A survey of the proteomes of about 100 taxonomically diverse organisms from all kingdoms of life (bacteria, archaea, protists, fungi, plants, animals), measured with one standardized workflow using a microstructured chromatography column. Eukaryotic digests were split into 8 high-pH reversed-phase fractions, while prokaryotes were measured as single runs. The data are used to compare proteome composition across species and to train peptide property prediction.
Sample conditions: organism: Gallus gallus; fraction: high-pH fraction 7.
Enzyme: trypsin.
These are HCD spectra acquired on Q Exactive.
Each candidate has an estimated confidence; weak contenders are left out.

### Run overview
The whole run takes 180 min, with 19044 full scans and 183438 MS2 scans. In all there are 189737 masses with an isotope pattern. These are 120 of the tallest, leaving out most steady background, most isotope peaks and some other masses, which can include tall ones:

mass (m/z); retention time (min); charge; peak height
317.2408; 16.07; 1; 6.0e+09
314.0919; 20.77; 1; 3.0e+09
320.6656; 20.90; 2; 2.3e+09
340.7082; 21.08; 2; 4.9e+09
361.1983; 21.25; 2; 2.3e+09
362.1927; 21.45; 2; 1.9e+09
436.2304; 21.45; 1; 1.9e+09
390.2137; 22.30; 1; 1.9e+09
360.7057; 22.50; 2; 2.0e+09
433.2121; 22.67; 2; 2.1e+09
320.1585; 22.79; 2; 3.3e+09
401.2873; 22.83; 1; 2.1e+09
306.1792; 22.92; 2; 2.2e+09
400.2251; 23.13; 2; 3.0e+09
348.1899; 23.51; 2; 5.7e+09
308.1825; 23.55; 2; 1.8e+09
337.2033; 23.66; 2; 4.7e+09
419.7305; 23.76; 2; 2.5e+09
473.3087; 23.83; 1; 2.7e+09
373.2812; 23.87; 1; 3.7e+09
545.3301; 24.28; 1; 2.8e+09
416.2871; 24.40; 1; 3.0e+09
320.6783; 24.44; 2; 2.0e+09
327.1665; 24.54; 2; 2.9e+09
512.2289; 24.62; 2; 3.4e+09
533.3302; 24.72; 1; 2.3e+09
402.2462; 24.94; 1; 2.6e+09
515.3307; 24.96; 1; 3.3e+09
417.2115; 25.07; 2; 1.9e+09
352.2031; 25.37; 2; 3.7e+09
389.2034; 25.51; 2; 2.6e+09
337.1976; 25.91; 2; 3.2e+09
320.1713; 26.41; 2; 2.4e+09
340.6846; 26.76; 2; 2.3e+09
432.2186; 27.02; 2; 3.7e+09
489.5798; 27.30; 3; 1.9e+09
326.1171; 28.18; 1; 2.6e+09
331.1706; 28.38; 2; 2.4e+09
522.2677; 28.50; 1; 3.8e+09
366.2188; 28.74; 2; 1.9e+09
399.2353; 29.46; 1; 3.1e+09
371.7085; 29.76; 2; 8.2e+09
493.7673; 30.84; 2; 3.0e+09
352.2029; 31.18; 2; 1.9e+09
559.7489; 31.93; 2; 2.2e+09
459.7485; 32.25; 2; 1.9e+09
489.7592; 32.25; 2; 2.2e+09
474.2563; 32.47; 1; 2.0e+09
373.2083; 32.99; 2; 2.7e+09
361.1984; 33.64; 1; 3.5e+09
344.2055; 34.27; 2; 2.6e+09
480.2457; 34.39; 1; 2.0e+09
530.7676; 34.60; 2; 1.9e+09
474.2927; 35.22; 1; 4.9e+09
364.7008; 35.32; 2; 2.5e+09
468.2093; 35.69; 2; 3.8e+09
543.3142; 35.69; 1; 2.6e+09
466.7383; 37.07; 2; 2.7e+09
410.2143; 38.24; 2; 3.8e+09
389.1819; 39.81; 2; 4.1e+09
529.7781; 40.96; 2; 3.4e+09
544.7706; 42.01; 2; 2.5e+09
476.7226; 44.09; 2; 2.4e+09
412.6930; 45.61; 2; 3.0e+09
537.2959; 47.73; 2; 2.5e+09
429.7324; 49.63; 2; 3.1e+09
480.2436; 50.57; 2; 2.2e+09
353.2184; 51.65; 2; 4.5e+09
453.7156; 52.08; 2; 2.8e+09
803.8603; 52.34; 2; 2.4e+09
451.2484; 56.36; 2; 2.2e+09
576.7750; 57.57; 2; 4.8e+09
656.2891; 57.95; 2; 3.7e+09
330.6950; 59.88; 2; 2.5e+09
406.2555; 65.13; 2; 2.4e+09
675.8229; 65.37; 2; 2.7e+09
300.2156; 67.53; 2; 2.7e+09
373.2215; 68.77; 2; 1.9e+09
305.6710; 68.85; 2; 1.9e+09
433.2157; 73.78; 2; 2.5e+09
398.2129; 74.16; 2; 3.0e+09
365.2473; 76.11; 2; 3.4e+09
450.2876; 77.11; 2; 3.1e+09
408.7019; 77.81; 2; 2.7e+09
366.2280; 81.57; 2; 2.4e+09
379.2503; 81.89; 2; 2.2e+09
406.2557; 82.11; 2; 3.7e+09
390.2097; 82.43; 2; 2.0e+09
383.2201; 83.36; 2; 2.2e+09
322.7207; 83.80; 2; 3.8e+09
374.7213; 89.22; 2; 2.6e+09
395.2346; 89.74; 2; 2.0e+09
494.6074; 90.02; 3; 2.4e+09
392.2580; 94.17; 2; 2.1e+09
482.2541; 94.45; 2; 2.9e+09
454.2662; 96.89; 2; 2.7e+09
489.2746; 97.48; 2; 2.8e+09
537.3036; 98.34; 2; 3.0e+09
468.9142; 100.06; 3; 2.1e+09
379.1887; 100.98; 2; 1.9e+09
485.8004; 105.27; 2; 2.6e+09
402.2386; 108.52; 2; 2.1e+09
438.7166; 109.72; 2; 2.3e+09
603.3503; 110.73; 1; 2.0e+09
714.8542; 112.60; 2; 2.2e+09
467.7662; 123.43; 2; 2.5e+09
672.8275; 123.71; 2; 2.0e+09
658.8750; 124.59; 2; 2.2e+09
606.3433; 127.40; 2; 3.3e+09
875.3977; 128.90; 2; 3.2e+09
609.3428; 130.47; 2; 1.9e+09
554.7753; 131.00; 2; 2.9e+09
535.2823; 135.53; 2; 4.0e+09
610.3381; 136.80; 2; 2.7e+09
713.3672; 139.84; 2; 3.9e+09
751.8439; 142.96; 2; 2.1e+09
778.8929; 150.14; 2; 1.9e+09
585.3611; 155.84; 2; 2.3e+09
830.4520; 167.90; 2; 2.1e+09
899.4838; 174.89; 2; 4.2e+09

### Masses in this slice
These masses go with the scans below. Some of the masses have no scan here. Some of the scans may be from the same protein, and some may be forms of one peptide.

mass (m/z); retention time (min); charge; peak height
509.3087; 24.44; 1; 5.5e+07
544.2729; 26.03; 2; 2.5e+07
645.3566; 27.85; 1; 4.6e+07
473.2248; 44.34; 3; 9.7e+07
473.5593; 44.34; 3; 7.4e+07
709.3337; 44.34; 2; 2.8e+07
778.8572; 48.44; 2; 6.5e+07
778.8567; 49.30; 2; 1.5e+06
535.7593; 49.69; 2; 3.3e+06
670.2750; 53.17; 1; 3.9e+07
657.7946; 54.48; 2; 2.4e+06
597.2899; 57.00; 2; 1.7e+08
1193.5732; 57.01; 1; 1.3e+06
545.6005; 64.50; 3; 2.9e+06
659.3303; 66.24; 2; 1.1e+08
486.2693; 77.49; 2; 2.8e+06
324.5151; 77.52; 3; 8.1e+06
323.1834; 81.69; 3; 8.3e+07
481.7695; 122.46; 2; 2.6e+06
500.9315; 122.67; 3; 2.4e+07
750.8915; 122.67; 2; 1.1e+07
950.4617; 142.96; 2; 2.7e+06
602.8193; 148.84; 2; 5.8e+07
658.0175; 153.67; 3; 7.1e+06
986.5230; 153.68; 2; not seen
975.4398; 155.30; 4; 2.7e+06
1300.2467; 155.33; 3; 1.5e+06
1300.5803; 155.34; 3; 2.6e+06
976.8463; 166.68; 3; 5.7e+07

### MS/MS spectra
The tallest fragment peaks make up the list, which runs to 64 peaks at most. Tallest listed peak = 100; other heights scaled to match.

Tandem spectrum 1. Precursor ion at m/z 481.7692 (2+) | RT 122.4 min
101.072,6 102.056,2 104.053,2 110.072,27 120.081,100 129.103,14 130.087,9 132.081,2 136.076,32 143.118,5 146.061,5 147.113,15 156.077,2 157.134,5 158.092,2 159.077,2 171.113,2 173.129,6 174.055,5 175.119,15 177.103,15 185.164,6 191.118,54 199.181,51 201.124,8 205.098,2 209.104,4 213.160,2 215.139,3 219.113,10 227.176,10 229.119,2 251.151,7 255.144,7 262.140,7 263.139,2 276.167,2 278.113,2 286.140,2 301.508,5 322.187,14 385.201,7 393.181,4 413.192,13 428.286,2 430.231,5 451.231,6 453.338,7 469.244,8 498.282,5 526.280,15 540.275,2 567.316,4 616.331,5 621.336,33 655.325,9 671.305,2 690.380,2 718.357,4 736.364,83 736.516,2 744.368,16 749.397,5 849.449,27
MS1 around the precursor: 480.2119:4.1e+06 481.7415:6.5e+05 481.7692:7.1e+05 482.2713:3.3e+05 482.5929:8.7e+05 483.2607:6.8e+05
Identified fragments: 175.12 (y1); 322.19 (y2); 451.23 (y3); 621.34 (y5); 736.36 (y6); 849.45 (y7); 227.18 (b2); 158.09 (y1-NH3); 718.36 (y6-H2O); 199.18 (a2); 143.12 (internal GL-CO); 171.11 (internal GL); 201.12 (internal LD-CO); 229.12 (internal LD); 286.14 (internal LDG); 102.06 (E immonium); 120.08 (F immonium)
Best candidate: ILDGLEFR 99%

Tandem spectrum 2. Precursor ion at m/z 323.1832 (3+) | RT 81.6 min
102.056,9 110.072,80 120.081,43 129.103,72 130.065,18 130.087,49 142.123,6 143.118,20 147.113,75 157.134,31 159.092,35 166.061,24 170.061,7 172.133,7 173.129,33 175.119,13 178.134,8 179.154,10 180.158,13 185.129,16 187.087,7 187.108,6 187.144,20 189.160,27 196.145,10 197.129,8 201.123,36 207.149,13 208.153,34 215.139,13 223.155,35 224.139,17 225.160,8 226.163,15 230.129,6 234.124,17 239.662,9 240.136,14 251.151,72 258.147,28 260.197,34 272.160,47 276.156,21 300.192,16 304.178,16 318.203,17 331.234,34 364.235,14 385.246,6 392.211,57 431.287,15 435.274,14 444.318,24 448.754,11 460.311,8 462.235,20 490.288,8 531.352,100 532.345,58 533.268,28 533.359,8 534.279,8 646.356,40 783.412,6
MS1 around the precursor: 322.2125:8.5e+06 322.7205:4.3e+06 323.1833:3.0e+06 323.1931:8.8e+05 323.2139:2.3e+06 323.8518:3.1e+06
Identified fragments: 147.11 (y1); 276.16 (y2); 462.24 (y3); 533.27 (y4); 646.36 (y5); 783.41 (y6); 392.21 (y6(2+)); 448.75 (y7(2+)); 185.13 (b2); 435.27 (b4); 129.10 (y1-H2O); 130.09 (y1-NH3); 258.15 (y2-H2O); 304.18 (b3-H2O); 157.13 (a2); 364.24 (internal LHI); 102.06 (E immonium); 110.07 (H immonium); 159.09 (W immonium)
Best candidate: ALHIAWEK 99%

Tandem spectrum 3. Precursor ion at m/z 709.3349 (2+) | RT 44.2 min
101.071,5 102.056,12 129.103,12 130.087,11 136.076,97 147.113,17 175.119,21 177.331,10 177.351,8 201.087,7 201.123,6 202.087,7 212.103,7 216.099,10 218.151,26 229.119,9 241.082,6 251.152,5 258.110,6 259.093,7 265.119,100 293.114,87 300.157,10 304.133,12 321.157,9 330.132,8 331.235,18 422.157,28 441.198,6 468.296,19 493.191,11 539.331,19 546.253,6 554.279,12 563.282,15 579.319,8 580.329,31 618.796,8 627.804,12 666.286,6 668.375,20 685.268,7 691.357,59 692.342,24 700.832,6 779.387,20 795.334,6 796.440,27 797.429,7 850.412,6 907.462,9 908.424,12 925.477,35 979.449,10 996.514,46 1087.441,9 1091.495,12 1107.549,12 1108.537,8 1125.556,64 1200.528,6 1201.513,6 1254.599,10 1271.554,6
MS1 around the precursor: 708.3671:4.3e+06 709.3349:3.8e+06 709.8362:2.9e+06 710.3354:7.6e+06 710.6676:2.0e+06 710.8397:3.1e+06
Identified fragments: 147.11 (y1); 218.15 (y2); 331.24 (y3); 468.30 (y4); 539.33 (y5); 668.38 (y6); 796.44 (y7); 925.48 (y8); 996.51 (y9); 1125.56 (y10); 563.28 (y10(2+)); 1254.60 (y11); 627.80 (y11(2+)); 293.11 (b2); 422.16 (b3); 493.19 (b4); 1087.44 (b9); 1200.53 (b10); 1271.55 (b11); 129.10 (y1-H2O); 130.09 (y1-NH3); 201.12 (y2-NH3); 907.46 (y8-H2O); 1107.55 (y10-H2O); 1108.54 (y10-NH3); 554.28 (y10-H2O(2+)); 618.80 (y11-H2O(2+)); 265.12 (a2); 201.09 (internal EA); 241.08 (internal EE-H2O); 251.15 (internal HL); 258.11 (internal EQ); 259.09 (internal EE); 330.13 (internal EEA); 101.07 (Q immonium); 102.06 (E immonium); 136.08 (Y immonium)
Best candidate: YEEAEQEAHLAK 99%

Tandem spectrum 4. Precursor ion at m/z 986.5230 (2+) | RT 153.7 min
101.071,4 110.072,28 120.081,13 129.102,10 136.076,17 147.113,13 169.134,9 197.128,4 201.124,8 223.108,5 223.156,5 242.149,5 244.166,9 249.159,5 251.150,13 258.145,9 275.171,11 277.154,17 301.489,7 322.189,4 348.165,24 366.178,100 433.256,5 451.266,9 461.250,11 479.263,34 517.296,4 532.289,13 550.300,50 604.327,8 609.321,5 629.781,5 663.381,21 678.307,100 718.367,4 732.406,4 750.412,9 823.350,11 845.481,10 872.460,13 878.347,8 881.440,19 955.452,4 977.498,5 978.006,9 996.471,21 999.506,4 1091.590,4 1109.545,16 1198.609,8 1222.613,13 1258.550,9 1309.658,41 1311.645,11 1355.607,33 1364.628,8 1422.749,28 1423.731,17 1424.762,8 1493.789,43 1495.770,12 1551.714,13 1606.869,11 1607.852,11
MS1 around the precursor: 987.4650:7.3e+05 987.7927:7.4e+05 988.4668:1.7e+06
Identified fragments: 147.11 (y1); 275.17 (y2); 517.30 (y4); 604.33 (y5); 718.37 (y6); 881.44 (y7); 996.47 (y8); 1109.55 (y9); 1222.61 (y10); 1309.66 (y11); 1422.75 (y12); 1493.79 (y13); 1606.87 (y14); 872.46 (y15(2+)); 366.18 (b3); 479.26 (b4); 550.30 (b5); 663.38 (b6); 750.41 (b7); 1091.59 (b10); 129.10 (y1-H2O); 258.15 (y2-NH3); 348.17 (b3-H2O); 461.25 (b4-H2O); 532.29 (b5-H2O); 732.41 (b7-H2O); 845.48 (b8-H2O); 201.12 (a2); 451.27 (a4); 978.01 (p-NH3(2+)); 223.16 (internal HI-CO); 242.15 (internal LQ); 251.15 (internal HI); 322.19 (internal HIA); 101.07 (Q immonium); 110.07 (H immonium); 136.08 (Y immonium)
Best candidate: EVHIAISLIDYNSELQK 99%

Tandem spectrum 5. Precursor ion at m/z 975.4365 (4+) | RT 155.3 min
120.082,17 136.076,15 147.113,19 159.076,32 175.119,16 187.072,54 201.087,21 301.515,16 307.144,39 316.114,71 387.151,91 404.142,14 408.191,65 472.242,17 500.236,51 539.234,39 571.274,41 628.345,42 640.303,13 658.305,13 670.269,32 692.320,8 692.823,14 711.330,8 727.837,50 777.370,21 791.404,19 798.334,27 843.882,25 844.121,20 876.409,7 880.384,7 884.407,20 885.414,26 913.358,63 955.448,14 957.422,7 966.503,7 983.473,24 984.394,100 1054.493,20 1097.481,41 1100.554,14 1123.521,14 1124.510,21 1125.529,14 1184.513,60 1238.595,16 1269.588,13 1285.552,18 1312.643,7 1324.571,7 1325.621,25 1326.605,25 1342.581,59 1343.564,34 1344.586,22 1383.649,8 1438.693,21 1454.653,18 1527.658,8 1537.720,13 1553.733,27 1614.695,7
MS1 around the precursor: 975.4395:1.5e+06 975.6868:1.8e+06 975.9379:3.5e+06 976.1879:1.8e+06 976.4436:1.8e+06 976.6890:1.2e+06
Identified fragments: 147.11 (y1); 307.14 (y2); 408.19 (y3); 539.23 (y4); 670.27 (y5); 798.33 (y6); 913.36 (y7); 984.39 (y8); 1097.48 (y9); 1184.51 (y10); 1285.55 (y11); 1342.58 (y12); 1527.66 (y14); 1614.70 (y15); 187.07 (b2); 316.11 (b3); 387.15 (b4); 500.24 (b5); 571.27 (b6); 658.31 (b7); 1269.59 (b12); 692.32 (b13(2+)); 727.84 (b14(2+)); 1553.73 (b15); 777.37 (b15(2+)); 1324.57 (y12-H2O); 711.33 (b8-H2O); 876.41 (b18-NH3(2+)); 159.08 (a2); 472.24 (a5); 201.09 (internal AE); 404.14 (internal SSND); 120.08 (F immonium)
Best candidate: DAEALASAQQHFNAVSAGLSSNDSGQGTSLADQMMTC[Carbamidomethyl]K 99%

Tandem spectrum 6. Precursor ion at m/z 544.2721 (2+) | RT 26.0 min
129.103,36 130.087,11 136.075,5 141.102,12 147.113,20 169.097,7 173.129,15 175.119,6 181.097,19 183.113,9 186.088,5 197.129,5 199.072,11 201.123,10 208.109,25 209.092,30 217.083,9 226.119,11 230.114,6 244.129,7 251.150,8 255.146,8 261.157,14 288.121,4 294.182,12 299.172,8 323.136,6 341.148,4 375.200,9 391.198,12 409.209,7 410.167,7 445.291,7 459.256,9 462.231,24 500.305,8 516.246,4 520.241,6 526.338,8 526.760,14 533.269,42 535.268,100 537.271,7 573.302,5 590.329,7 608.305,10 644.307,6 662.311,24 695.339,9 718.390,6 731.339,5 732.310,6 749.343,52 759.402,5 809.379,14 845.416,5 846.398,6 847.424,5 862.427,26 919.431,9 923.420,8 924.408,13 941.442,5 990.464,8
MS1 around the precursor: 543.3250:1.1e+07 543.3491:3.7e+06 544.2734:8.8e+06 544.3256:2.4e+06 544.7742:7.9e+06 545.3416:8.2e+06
Identified fragments: 147.11 (y1); 261.16 (y2); 375.20 (y3); 462.23 (y4); 533.27 (y5); 662.31 (y6); 749.34 (y7); 862.43 (y8); 226.12 (b2); 941.44 (b9); 129.10 (y1-H2O); 130.09 (y1-NH3); 244.13 (y2-NH3); 516.25 (y5-NH3); 644.31 (y6-H2O); 731.34 (y7-H2O); 732.31 (y7-NH3); 208.11 (b2-H2O); 209.09 (b2-NH3); 409.21 (b4-NH3); 537.27 (b5-H2O); 608.31 (b6-H2O); 695.34 (b7-H2O); 809.38 (b8-H2O); 923.42 (b9-H2O); 924.41 (b9-NH3); 535.27 (p-H2O(2+)); 173.13 (internal LS-CO); 183.11 (internal LS-H2O); 199.07 (internal SE-H2O); 201.12 (internal LS); 217.08 (internal SE); 288.12 (internal SEA)
Best candidate: QPLSEASNNK 99%

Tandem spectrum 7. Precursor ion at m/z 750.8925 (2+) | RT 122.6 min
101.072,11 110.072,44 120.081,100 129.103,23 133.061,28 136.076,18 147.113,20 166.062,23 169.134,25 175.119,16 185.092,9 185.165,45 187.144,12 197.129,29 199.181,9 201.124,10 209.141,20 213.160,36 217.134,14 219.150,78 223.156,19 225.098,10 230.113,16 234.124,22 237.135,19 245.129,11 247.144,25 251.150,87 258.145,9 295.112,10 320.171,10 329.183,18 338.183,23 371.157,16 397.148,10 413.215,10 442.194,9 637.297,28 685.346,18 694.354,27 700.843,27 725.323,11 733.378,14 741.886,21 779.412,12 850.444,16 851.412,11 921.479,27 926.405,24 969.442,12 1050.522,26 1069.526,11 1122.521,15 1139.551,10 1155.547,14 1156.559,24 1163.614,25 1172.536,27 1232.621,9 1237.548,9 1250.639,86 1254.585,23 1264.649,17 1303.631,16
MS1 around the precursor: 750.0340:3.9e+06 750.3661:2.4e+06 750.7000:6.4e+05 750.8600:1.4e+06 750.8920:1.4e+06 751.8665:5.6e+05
Identified fragments: 175.12 (y1); 779.41 (y6); 850.44 (y7); 921.48 (y8); 1050.52 (y9); 1163.61 (y10); 1250.64 (y11); 694.35 (y12(2+)); 251.15 (b2); 338.18 (b3); 1232.62 (y11-H2O); 685.35 (y12-H2O(2+)); 320.17 (b3-H2O); 223.16 (a2); 741.89 (p-H2O(2+)); 101.07 (Q immonium); 110.07 (H immonium); 120.08 (F immonium)
Best candidate: LHSLEAAFSELQR 99%

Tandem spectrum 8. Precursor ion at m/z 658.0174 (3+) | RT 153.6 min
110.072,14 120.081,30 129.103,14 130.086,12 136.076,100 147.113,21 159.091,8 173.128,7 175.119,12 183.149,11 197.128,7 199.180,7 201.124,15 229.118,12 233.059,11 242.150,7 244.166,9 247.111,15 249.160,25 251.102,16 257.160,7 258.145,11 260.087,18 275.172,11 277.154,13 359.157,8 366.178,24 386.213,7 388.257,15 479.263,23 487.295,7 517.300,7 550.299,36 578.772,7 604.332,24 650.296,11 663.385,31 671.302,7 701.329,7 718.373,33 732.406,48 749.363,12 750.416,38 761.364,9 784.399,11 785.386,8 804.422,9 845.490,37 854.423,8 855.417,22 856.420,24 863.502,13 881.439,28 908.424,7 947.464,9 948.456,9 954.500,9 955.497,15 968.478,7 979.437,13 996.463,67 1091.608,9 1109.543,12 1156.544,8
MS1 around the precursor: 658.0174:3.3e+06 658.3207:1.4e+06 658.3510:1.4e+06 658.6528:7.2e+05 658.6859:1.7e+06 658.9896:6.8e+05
The same neutral mass as scan 4, at another charge and at about the same time. Recurring here: scan 4's y1, y2, y4, y5, y6, y7, y8 and y9.
Identified fragments: 147.11 (y1); 275.17 (y2); 388.26 (y3); 517.30 (y4); 604.33 (y5); 718.37 (y6); 881.44 (y7); 996.46 (y8); 1109.54 (y9); 229.12 (b2); 366.18 (b3); 479.26 (b4); 550.30 (b5); 663.39 (b6); 750.42 (b7); 863.50 (b8); 1091.61 (b10); 129.10 (y1-H2O); 130.09 (y1-NH3); 257.16 (y2-H2O); 258.15 (y2-NH3); 979.44 (y8-NH3); 732.41 (b7-H2O); 845.49 (b8-H2O); 201.12 (a2); 242.15 (internal LQ); 110.07 (H immonium); 136.08 (Y immonium)
Best candidate: EVHIAISLIDYNSELQK 99%

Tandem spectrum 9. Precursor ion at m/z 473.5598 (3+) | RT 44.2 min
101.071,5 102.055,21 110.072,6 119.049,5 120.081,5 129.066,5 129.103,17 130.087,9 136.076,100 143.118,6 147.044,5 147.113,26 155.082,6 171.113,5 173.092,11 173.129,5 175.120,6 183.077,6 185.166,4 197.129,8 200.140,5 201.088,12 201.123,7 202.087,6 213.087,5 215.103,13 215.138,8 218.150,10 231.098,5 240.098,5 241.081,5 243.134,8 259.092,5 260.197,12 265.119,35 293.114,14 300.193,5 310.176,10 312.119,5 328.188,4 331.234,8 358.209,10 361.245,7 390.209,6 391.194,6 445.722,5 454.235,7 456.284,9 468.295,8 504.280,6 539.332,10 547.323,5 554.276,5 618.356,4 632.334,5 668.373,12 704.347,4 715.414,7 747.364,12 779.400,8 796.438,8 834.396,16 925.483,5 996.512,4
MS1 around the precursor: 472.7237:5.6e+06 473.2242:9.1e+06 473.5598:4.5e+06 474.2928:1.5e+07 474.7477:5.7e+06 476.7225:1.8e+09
Identified fragments: 147.11 (y1); 218.15 (y2); 331.23 (y3); 468.30 (y4); 539.33 (y5); 668.37 (y6); 796.44 (y7); 925.48 (y8); 996.51 (y9); 293.11 (b2); 129.10 (y1-H2O); 130.09 (y1-NH3); 200.14 (y2-H2O); 201.12 (y2-NH3); 779.40 (y7-NH3); 390.21 (y7-NH3(2+)); 454.24 (y8-H2O(2+)); 554.28 (y10-H2O(2+)); 265.12 (a2); 173.09 (internal EA-CO); 183.08 (internal EA-H2O); 201.09 (internal EA); 231.10 (internal EE-CO); 241.08 (internal EE-H2O); 259.09 (internal EE); 101.07 (Q immonium); 102.06 (E immonium); 110.07 (H immonium); 136.08 (Y immonium)
Best candidate: YEEAEQEAHLAK with an M+1 precursor 99%

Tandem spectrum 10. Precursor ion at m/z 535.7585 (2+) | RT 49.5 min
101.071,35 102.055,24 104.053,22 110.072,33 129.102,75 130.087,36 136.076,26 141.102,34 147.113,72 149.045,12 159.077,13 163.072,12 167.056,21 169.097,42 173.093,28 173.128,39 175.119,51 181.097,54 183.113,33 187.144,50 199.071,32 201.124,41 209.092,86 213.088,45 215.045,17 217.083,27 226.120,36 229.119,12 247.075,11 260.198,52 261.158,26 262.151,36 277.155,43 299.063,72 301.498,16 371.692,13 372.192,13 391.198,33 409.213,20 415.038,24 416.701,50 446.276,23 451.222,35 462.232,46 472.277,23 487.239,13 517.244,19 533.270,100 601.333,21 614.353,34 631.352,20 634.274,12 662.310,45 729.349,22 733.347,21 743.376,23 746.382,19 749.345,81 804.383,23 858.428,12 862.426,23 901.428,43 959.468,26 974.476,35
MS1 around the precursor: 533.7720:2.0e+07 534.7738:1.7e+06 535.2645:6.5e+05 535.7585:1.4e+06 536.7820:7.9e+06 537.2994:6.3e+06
Compared with scan 6, this peptide measures about 17.03 Da lighter. Recurring here: that scan's y1, y2, y4, y5, y6, y7 and y8. Moved by the same mass: scan 6's b2 to 209.09.
Identified fragments: 147.11 (y1); 261.16 (y2); 462.23 (y4); 533.27 (y5); 662.31 (y6); 749.35 (y7); 862.43 (y8); 209.09 (b2); 409.21 (b4); 129.10 (y1-H2O); 130.09 (y1-NH3); 391.20 (b4-H2O); 181.10 (a2); 101.07 (Q immonium); 102.06 (E immonium)
Best candidate: [Gln->pyro-Glu]-QPLSEASNNK 99%

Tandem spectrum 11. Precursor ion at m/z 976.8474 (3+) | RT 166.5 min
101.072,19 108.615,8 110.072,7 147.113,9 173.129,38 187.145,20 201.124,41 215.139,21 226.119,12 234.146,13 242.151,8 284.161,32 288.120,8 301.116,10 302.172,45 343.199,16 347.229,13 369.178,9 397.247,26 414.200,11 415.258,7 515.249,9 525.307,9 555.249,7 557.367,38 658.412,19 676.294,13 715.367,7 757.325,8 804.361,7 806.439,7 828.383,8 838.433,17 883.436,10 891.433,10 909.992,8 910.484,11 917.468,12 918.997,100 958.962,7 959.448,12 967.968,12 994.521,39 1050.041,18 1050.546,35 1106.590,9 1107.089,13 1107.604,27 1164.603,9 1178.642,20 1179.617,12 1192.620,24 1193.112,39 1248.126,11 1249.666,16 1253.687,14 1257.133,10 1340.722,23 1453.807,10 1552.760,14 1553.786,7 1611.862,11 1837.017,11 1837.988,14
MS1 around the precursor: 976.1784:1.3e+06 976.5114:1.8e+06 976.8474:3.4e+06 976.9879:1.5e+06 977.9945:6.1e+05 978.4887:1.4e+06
Identified fragments: 147.11 (y1); 234.15 (y2); 347.23 (y3); 557.37 (y5); 658.41 (y6); 1253.69 (y13); 1340.72 (y14); 1453.81 (y15); 1611.86 (y17); 806.44 (y17(2+)); 919.00 (y19(2+)); 1050.04 (y21(2+)); 1106.59 (y22(2+)); 1192.62 (y24(2+)); 201.12 (b2); 302.17 (b3); 415.26 (b4); 715.37 (b7); 1178.64 (y12-H2O); 909.99 (y19-H2O(2+)); 910.48 (y19-NH3(2+)); 1248.13 (y25-NH3(2+)); 284.16 (b3-H2O); 397.25 (b4-H2O); 525.31 (b5-H2O); 173.13 (a2); 187.15 (internal TL-CO); 215.14 (internal TL); 226.12 (internal PQ); 242.15 (internal LQ); 301.12 (internal QGD); 343.20 (internal TLQ); 414.20 (internal LQGD); 101.07 (Q immonium); 110.07 (H immonium); 1050.55 (y21(2+) iso1); 1107.09 (y22(2+) iso1); 1193.11 (y24(2+) iso1)
Best candidate: TVTLQGDIFDPQGTLSGGASSHVTPILSK with an M+2 precursor 99%

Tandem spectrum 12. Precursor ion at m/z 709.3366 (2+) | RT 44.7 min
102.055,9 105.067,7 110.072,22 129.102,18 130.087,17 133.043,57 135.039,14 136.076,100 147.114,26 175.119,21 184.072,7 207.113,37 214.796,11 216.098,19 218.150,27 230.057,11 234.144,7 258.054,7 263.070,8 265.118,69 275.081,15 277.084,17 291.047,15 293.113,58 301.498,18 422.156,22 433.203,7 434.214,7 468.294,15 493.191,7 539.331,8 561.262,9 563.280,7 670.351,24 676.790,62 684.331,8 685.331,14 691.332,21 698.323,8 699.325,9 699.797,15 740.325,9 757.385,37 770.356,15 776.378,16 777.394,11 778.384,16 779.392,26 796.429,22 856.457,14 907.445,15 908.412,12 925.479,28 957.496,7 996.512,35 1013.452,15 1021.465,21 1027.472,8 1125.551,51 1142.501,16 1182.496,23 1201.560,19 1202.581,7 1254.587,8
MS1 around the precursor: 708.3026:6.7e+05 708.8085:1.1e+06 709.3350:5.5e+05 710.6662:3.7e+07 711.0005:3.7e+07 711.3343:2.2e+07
The same precursor as scan 3. Recurring here: that scan's y4, y5, y7, y8, y9, y10, y10(2+) and y11.
Identified fragments: 147.11 (y1); 218.15 (y2); 468.29 (y4); 539.33 (y5); 796.43 (y7); 925.48 (y8); 996.51 (y9); 1125.55 (y10); 563.28 (y10(2+)); 1254.59 (y11); 293.11 (b2); 422.16 (b3); 493.19 (b4); 129.10 (y1-H2O); 130.09 (y1-NH3); 779.39 (y7-NH3); 1182.50 (b10-H2O); 265.12 (a2); 102.06 (E immonium); 110.07 (H immonium); 136.08 (Y immonium)
Best candidate: YEEAEQEAHLAK 99%

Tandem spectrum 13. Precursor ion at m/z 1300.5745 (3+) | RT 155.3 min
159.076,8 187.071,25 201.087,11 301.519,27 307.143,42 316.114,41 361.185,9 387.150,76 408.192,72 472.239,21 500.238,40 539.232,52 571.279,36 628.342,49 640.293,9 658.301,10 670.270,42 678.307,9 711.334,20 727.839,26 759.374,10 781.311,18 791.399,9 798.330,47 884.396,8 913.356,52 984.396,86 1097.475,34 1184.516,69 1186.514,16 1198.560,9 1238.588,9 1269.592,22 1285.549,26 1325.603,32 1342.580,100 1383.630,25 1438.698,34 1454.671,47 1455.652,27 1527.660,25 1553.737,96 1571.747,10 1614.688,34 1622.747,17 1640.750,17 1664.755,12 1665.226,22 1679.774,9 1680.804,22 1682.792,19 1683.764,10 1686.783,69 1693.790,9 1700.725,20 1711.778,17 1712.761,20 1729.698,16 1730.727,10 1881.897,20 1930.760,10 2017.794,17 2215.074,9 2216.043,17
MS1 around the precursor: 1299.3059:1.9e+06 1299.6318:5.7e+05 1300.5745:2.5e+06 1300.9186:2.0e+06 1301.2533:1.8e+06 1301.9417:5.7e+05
Relative to scan 5, the neutral mass is about 0.98 Da heavier. The peaks in common include that scan's y7, y8, y9, y10, y11, y12, y14 and y15.
Identified fragments: 307.14 (y2); 408.19 (y3); 539.23 (y4); 670.27 (y5); 798.33 (y6); 913.36 (y7); 984.40 (y8); 1097.48 (y9); 1184.52 (y10); 1285.55 (y11); 1342.58 (y12); 1527.66 (y14); 1614.69 (y15); 1729.70 (y16); 1665.23 (y32(2+)); 1700.73 (y33(2+)); 187.07 (b2); 316.11 (b3); 387.15 (b4); 500.24 (b5); 571.28 (b6); 658.30 (b7); 1269.59 (b12); 1383.63 (b13); 1454.67 (b14); 727.84 (b14(2+)); 1553.74 (b15); 1640.75 (b16); 1711.78 (b17); 1881.90 (b19); 781.31 (y6-NH3); 640.29 (b7-H2O); 711.33 (b8-H2O); 1622.75 (b16-H2O); 1693.79 (b17-H2O); 159.08 (a2); 472.24 (a5); 201.09 (internal AE)
Best candidate: DAEALASAQQHFNAVSAGLSSN[Deamidated]DSGQGTSLADQMMTC[Carbamidomethyl]K 90%

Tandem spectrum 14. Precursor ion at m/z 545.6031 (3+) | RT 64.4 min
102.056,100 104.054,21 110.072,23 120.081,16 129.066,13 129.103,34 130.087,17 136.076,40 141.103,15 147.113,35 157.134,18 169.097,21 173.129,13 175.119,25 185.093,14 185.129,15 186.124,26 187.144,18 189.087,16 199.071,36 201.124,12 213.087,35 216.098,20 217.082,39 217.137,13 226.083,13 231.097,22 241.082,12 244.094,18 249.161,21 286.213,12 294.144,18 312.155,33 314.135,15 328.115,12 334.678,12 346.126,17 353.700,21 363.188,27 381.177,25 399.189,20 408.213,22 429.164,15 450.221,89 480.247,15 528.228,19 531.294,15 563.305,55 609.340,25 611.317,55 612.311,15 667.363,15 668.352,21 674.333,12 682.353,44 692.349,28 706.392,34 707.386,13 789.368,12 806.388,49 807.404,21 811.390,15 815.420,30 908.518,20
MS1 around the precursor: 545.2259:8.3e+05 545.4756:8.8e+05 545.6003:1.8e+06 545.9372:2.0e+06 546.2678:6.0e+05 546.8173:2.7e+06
Identified fragments: 147.11 (y1); 363.19 (y3); 450.22 (y4); 563.31 (y5); 692.35 (y6); 806.39 (y7); 217.08 (b2); 129.10 (y1-H2O); 130.09 (y1-NH3); 674.33 (y6-H2O); 789.37 (y7-NH3); 199.07 (b2-H2O); 312.16 (b3-H2O); 611.32 (b5-H2O); 682.35 (b6-H2O); 811.39 (b7-H2O); 102.06 (a1); 189.09 (a2); 173.13 (internal SL-CO); 201.12 (internal SL); 216.10 (internal EN-CO); 226.08 (internal EN-H2O); 244.09 (internal EN)
Best candidate: ESLK[Carbamidomethyl]NAENELSSEK 70%; anything else 30%

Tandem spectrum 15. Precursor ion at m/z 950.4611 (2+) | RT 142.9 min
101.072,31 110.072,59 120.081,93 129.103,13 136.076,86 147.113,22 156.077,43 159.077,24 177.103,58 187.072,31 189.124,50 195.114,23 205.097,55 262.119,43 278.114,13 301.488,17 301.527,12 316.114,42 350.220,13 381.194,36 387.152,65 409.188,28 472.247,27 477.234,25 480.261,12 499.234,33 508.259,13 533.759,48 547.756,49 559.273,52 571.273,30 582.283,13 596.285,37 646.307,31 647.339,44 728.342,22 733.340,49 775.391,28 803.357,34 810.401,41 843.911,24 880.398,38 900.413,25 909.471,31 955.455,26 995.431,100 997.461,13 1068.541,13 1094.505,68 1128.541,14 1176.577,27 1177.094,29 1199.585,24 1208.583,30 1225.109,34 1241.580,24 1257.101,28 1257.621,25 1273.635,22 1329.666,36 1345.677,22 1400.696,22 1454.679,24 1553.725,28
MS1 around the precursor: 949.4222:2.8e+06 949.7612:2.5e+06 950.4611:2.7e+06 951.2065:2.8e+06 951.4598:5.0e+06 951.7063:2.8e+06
Against scan 5, the neutral mass is about 1998.81 Da lighter. Recurring here: that scan's b2, b3, b4 and b6.
Identified fragments: 189.12 (y2); 1329.67 (y13); 1400.70 (y14); 187.07 (b2); 316.11 (b3); 387.15 (b4); 571.27 (b6); 1454.68 (b14); 159.08 (a2); 101.07 (Q immonium); 110.07 (H immonium); 120.08 (F immonium)
Best candidate: DAEALASAQQHFNAVSAGL 90%

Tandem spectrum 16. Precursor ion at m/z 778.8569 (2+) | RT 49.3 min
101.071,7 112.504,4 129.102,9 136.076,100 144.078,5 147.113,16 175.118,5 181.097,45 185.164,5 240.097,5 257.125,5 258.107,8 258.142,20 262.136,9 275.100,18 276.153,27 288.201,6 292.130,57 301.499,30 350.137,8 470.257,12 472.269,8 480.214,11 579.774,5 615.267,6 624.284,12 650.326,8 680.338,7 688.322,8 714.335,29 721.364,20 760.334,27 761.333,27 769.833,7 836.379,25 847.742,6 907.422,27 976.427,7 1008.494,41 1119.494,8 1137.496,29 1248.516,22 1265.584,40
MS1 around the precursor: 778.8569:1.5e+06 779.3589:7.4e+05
Identified fragments: 147.11 (y1); 262.14 (y2); 650.33 (y6); 721.36 (y7); 836.38 (y8); 907.42 (y9); 1008.49 (y10); 1265.58 (y12); 292.13 (b2); 129.10 (y1-H2O); 1119.49 (y11-H2O); 624.28 (y12-H2O(2+)); 688.32 (y13-H2O(2+)); 275.10 (b2-NH3); 769.83 (p-H2O(2+)); 240.10 (internal QE-H2O); 257.13 (internal QQ); 258.11 (internal QE); 101.07 (Q immonium); 136.08 (Y immonium)
Best candidate: YQQETADASSTLDK 99%

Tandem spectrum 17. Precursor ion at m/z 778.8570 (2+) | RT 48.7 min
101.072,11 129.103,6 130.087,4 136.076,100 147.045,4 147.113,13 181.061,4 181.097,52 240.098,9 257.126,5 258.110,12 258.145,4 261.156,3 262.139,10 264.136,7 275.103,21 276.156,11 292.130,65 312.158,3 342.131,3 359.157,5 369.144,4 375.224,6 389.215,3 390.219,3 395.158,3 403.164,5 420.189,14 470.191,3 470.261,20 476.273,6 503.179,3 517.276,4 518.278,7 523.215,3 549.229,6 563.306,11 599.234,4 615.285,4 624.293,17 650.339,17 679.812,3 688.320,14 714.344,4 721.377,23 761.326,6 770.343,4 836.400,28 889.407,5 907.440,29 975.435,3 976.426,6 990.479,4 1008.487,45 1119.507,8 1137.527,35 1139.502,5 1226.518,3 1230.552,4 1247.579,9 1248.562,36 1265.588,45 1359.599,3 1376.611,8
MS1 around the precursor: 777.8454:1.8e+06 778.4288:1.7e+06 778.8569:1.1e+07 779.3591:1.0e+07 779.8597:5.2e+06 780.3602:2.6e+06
The same precursor as scan 16. The peaks in common include that scan's b2, y1, y2, y6, y7, y9, y10 and y12.
Identified fragments: 147.11 (y1); 262.14 (y2); 375.22 (y3); 476.27 (y4); 563.31 (y5); 650.34 (y6); 721.38 (y7); 836.40 (y8); 907.44 (y9); 1008.49 (y10); 1137.53 (y11); 1265.59 (y12); 292.13 (b2); 420.19 (b3); 549.23 (b4); 129.10 (y1-H2O); 130.09 (y1-NH3); 990.48 (y10-H2O); 1119.51 (y11-H2O); 1247.58 (y12-H2O); 1248.56 (y12-NH3); 624.29 (y12-H2O(2+)); 1376.61 (y13-NH3); 688.32 (y13-H2O(2+)); 275.10 (b2-NH3); 403.16 (b3-NH3); 264.14 (a2); 770.34 (p-NH3(2+)); 240.10 (internal QE-H2O); 257.13 (internal QQ); 258.11 (internal QE); 359.16 (internal QET); 101.07 (Q immonium); 136.08 (Y immonium)
Best candidate: YQQETADASSTLDK 99%

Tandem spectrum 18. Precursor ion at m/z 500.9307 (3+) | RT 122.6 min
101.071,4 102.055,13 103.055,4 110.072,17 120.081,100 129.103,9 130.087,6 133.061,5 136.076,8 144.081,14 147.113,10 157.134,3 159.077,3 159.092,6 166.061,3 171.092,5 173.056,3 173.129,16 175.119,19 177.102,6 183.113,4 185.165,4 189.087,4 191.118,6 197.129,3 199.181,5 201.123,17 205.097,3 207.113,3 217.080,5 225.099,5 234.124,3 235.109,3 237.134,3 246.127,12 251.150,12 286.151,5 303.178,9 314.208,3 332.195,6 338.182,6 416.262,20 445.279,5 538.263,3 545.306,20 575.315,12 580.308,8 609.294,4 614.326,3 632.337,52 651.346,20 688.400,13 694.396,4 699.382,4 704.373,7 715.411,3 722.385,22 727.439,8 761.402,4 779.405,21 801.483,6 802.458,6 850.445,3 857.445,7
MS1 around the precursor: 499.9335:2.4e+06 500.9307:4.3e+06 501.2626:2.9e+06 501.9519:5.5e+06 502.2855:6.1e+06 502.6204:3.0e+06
The same neutral mass as scan 7, at another charge and at about the same time. The peaks in common include that scan's b2, b3, y1, y6 and y7.
Identified fragments: 175.12 (y1); 303.18 (y2); 416.26 (y3); 545.31 (y4); 632.34 (y5); 779.41 (y6); 850.45 (y7); 251.15 (b2); 338.18 (b3); 580.31 (b5); 651.35 (b6); 722.39 (b7); 286.15 (y2-NH3); 614.33 (y5-H2O); 761.40 (y6-H2O); 704.37 (b7-H2O); 173.13 (internal SL-CO); 183.11 (internal SL-H2O); 189.09 (internal SE-CO); 201.12 (internal SL); 207.11 (internal FS-CO); 217.08 (internal SE); 225.10 (internal HS); 235.11 (internal FS); 101.07 (Q immonium); 102.06 (E immonium); 110.07 (H immonium); 120.08 (F immonium)
Best candidate: LHSLEAAFSELQR 99%

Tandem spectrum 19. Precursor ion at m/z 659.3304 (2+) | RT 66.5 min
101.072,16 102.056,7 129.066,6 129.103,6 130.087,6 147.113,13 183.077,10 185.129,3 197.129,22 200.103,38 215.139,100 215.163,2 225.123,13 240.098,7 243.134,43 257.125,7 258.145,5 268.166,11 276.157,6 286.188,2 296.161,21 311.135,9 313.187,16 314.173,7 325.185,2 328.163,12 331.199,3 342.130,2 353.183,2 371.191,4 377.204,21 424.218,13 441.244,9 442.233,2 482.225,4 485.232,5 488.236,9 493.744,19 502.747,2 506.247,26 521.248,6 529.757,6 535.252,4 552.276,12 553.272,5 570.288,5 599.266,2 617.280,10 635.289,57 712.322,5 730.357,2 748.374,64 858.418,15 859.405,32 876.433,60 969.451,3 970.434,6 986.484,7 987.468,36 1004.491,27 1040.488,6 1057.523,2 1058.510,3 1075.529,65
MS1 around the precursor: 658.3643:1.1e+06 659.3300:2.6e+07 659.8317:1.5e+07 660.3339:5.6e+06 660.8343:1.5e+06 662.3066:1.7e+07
Identified fragments: 147.11 (y1); 276.16 (y2); 377.20 (y3); 506.25 (y4); 635.29 (y5); 748.37 (y6); 876.43 (y7); 1004.49 (y8); 502.75 (y8(2+)); 1075.53 (y9); 243.13 (b2); 314.17 (b3); 442.23 (b4); 570.29 (b5); 129.10 (y1-H2O); 130.09 (y1-NH3); 258.15 (y2-H2O); 488.24 (y4-H2O); 617.28 (y5-H2O); 730.36 (y6-H2O); 858.42 (y7-H2O); 859.41 (y7-NH3); 986.48 (y8-H2O); 987.47 (y8-NH3); 493.74 (y8-H2O(2+)); 1057.52 (y9-H2O); 1058.51 (y9-NH3); 529.76 (y9-NH3(2+)); 225.12 (b2-H2O); 296.16 (b3-H2O); 424.22 (b4-H2O); 552.28 (b5-H2O); 102.06 (a1); 215.14 (a2); 185.13 (internal LA); 200.10 (internal AQ); 257.13 (internal QQ); 313.19 (internal LAQ); 328.16 (internal AQQ); 353.18 (internal QIE-H2O); 371.19 (internal QIE); 441.24 (internal LAQQ); 101.07 (Q immonium)
Best candidate: ELAQQIEETEK 99%

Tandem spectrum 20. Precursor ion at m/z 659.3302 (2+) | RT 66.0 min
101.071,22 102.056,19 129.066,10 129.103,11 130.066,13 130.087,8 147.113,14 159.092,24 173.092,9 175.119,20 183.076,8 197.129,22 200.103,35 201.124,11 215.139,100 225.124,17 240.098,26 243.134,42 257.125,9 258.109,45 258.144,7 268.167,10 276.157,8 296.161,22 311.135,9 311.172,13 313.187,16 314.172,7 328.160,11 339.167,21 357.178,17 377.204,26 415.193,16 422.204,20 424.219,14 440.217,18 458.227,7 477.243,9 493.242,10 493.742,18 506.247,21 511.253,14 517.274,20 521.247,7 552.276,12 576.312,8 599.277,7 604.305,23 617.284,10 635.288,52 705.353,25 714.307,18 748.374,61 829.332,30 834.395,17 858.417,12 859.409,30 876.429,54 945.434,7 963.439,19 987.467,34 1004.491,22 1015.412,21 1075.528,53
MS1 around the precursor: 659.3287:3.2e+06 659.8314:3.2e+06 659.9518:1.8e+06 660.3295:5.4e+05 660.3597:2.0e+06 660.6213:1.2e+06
Same precursor as scan 19. Shared peaks include that scan's y2, y3, y4, y5, y6, y7, y8 and y9.
Identified fragments: 147.11 (y1); 276.16 (y2); 377.20 (y3); 506.25 (y4); 635.29 (y5); 748.37 (y6); 876.43 (y7); 1004.49 (y8); 1075.53 (y9); 243.13 (b2); 314.17 (b3); 129.10 (y1-H2O); 130.09 (y1-NH3); 258.14 (y2-H2O); 617.28 (y5-H2O); 858.42 (y7-H2O); 859.41 (y7-NH3); 987.47 (y8-NH3); 493.74 (y8-H2O(2+)); 225.12 (b2-H2O); 296.16 (b3-H2O); 424.22 (b4-H2O); 552.28 (b5-H2O); 102.06 (a1); 215.14 (a2); 200.10 (internal AQ); 257.13 (internal QQ); 313.19 (internal LAQ); 328.16 (internal AQQ); 101.07 (Q immonium)
Best candidate: ELAQQIEETEK 99%

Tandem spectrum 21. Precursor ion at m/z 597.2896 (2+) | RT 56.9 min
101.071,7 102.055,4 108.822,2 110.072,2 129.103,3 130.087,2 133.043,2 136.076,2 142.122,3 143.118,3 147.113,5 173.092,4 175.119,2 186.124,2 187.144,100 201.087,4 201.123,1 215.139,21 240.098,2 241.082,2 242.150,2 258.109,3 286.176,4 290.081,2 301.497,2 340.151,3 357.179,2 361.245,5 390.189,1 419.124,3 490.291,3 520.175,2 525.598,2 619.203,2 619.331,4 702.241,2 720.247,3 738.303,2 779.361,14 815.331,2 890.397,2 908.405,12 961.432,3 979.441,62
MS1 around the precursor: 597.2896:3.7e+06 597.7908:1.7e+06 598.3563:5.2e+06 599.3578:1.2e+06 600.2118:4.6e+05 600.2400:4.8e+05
Identified fragments: 147.11 (y1); 361.25 (y3); 490.29 (y4); 619.33 (y5); 779.36 (y6); 390.19 (y6(2+)); 908.41 (y7); 979.44 (y8); 215.14 (b2); 286.18 (b3); 129.10 (y1-H2O); 130.09 (y1-NH3); 890.40 (y7-H2O); 961.43 (y8-H2O); 815.33 (b7-H2O); 187.14 (a2); 173.09 (internal AE-CO); 201.09 (internal AE); 290.08 (internal EC[Carbamidomethyl]); 419.12 (internal EC[Carbamidomethyl]E); 520.18 (internal C[Carbamidomethyl]EET); 102.06 (E immonium); 133.04 (C(cam) immonium)
Best candidate: TIAEC[Carbamidomethyl]EETLK 99%

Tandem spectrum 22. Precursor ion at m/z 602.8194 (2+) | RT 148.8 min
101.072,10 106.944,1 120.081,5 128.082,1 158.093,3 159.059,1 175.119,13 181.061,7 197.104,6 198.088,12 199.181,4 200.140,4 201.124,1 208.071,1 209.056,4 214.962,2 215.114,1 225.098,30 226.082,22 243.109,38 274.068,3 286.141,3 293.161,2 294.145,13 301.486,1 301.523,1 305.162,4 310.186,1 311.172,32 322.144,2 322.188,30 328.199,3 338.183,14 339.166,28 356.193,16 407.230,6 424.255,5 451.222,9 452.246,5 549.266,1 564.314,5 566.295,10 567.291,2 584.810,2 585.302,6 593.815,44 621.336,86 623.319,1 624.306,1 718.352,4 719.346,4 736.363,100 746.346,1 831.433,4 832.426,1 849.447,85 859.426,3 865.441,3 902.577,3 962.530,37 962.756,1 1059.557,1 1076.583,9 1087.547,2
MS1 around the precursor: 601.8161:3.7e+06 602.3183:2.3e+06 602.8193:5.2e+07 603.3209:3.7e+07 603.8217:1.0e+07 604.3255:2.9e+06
Compared with scan 1, the neutral mass is about 242.10 Da heavier. The peaks in common include that scan's y1, y2, y5, y6 and y7.
Identified fragments: 175.12 (y1); 322.19 (y2); 564.31 (y4); 621.34 (y5); 311.17 (y5(2+)); 736.36 (y6); 849.45 (y7); 962.53 (y8); 1076.58 (y9); 243.11 (b2); 356.19 (b3); 158.09 (y1-NH3); 305.16 (y2-NH3); 718.35 (y6-H2O); 831.43 (y7-H2O); 832.43 (y7-NH3); 1059.56 (y9-NH3); 225.10 (b2-H2O); 226.08 (b2-NH3); 338.18 (b3-H2O); 339.17 (b3-NH3); 452.25 (b4-NH3); 566.30 (b5-H2O); 623.32 (b6-H2O); 624.31 (b6-NH3); 865.44 (b8-H2O); 101.07 (a1); 215.11 (a2); 328.20 (a3); 593.82 (p-H2O(2+)); 286.14 (internal LDG); 120.08 (F immonium)
Best candidate: QNILDGLEFR 99%

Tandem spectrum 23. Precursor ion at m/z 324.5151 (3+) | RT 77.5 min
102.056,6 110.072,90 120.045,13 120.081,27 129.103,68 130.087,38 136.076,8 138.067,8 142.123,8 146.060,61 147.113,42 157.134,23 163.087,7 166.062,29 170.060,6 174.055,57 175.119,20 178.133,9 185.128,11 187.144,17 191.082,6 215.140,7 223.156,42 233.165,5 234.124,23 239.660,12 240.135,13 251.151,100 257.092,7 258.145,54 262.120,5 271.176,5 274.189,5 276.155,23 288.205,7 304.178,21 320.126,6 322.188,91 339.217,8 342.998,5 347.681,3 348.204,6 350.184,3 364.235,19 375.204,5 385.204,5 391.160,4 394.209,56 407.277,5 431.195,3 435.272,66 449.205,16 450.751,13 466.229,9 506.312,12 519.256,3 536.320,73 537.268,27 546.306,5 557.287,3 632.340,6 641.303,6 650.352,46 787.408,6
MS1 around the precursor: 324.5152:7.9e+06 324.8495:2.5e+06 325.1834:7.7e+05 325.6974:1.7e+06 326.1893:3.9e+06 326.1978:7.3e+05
Against scan 2, this peptide measures about 4.00 Da heavier. Shared peaks include that scan's b2, b4, y1 and y2. Moved by the same mass, divided by the ion's charge: scan 2's y3 to 466.23, y4 to 537.27, y5 to 650.35, y6 to 787.41, y6(2+) to 394.21.
Identified fragments: 147.11 (y1); 276.16 (y2); 466.23 (y3); 537.27 (y4); 650.35 (y5); 787.41 (y6); 394.21 (y6(2+)); 450.75 (y7(2+)); 185.13 (b2); 322.19 (b3); 435.27 (b4); 506.31 (b5); 129.10 (y1-H2O); 130.09 (y1-NH3); 258.15 (y2-H2O); 449.21 (y3-NH3); 519.26 (y4-H2O); 632.34 (y5-H2O); 385.20 (y6-H2O(2+)); 304.18 (b3-H2O); 157.13 (a2); 407.28 (a4); 223.16 (internal LH-CO); 234.12 (internal AW[Trp->Kynurenin]-CO); 251.15 (internal LH); 262.12 (internal AW[Trp->Kynurenin]); 320.13 (internal W[Trp->Kynurenin]E); 364.24 (internal LHI); 375.20 (internal IAW[Trp->Kynurenin]); 391.16 (internal AW[Trp->Kynurenin]E); 102.06 (E immonium); 110.07 (H immonium)
Best candidate: ALHIAW[Trp->Kynurenin]EK 90%

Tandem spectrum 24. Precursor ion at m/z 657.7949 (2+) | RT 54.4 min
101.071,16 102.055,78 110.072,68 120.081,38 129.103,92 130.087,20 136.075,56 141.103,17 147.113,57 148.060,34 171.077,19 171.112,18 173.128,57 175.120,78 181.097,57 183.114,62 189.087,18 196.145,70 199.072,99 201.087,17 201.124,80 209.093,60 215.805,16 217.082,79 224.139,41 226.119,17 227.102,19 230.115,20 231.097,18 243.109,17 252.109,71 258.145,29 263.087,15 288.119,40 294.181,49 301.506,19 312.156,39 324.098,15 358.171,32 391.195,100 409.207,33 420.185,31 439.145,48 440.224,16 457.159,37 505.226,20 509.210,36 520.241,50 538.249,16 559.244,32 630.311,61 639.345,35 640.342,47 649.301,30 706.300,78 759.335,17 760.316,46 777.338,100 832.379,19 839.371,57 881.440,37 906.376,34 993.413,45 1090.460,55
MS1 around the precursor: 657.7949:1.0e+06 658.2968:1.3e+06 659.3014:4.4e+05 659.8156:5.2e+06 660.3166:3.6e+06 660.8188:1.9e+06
Compared with scan 10, the neutral mass is about 244.07 Da heavier. The peaks in common include scan 10's b2 and b4. Shifted by that mass: scan 10's y2 to 505.23 (y4 here), y4 to 706.30 (y6 here), y5 to 777.34 (y7 here), y6 to 906.38 (y8 here), y7 to 993.41 (y9 here).
Identified fragments: 148.06 (y1); 263.09 (y2); 505.23 (y4); 706.30 (y6); 777.34 (y7); 906.38 (y8); 993.41 (y9); 209.09 (b2); 409.21 (b4); 538.25 (b5); 760.32 (y7-NH3); 391.20 (b4-H2O); 520.24 (b5-H2O); 181.10 (a2); 294.18 (a3); 288.12 (internal SEA); 358.17 (internal NKD); 101.07 (Q immonium); 102.06 (E immonium)
Best candidate: [Gln->pyro-Glu]-QPLSEASNNKDE 99%

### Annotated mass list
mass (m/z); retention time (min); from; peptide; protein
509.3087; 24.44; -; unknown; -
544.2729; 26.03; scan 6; QPLSEASNNK; SMC2
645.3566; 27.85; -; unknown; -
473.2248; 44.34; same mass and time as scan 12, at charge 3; YEEAEQEAHLAK; SMC2
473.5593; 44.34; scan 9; YEEAEQEAHLAK with an M+1 precursor; SMC2
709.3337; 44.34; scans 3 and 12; YEEAEQEAHLAK; SMC2
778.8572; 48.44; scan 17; YQQETADASSTLDK; SMC2
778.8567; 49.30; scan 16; YQQETADASSTLDK; SMC2
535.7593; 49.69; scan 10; [Gln->pyro-Glu]-QPLSEASNNK; SMC2
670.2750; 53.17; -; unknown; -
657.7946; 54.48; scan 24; [Gln->pyro-Glu]-QPLSEASNNKDE; SMC2
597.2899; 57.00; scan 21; TIAEC[Carbamidomethyl]EETLK; SMC2
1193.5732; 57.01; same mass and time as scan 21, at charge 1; TIAEC[Carbamidomethyl]EETLK; SMC2
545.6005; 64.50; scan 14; ESLK[Carbamidomethyl]NAENELSSEK (uncertain); SMC2, if the peptide is right
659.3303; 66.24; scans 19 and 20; ELAQQIEETEK; SMC2
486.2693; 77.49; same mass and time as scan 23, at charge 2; ALHIAW[Trp->Kynurenin]EK; SMC2
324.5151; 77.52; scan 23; ALHIAW[Trp->Kynurenin]EK; SMC2
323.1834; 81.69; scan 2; ALHIAWEK; SMC2
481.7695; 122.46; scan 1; ILDGLEFR; SMC2
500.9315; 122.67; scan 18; LHSLEAAFSELQR; SMC2
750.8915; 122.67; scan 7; LHSLEAAFSELQR; SMC2
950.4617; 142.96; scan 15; DAEALASAQQHFNAVSAGL; SMC2
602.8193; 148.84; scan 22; QNILDGLEFR; SMC2
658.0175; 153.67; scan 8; EVHIAISLIDYNSELQK; SMC2
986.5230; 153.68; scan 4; EVHIAISLIDYNSELQK; SMC2
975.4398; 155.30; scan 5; DAEALASAQQHFNAVSAGLSSNDSGQGTSLADQMMTC[Carbamidomethyl]K; SMC2
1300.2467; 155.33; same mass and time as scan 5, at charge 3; DAEALASAQQHFNAVSAGLSSNDSGQGTSLADQMMTC[Carbamidomethyl]K; SMC2
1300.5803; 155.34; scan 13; DAEALASAQQHFNAVSAGLSSN[Deamidated]DSGQGTSLADQMMTC[Carbamidomethyl]K; SMC2
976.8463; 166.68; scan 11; TVTLQGDIFDPQGTLSGGASSHVTPILSK with an M+2 precursor; SMC2

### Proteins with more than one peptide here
- Scans 1, 2, 3, 4, 5, 6, 7, 8, 9, 10, 11, 12, 13, 15, 16, 17, 18, 19, 20, 21, 22, 23 and 24: 14 peptides of Structural maintenance of chromosomes protein 2 (SMC2, Q90988). These scans cover residues 276-286, 296-308, 369-406, 470-481, 602-618, 649-677, 751-760, 920-933, 1029-1036, 1062-1071 and 1178-1189 of its 1189 residues. Scan 14 may belong here too.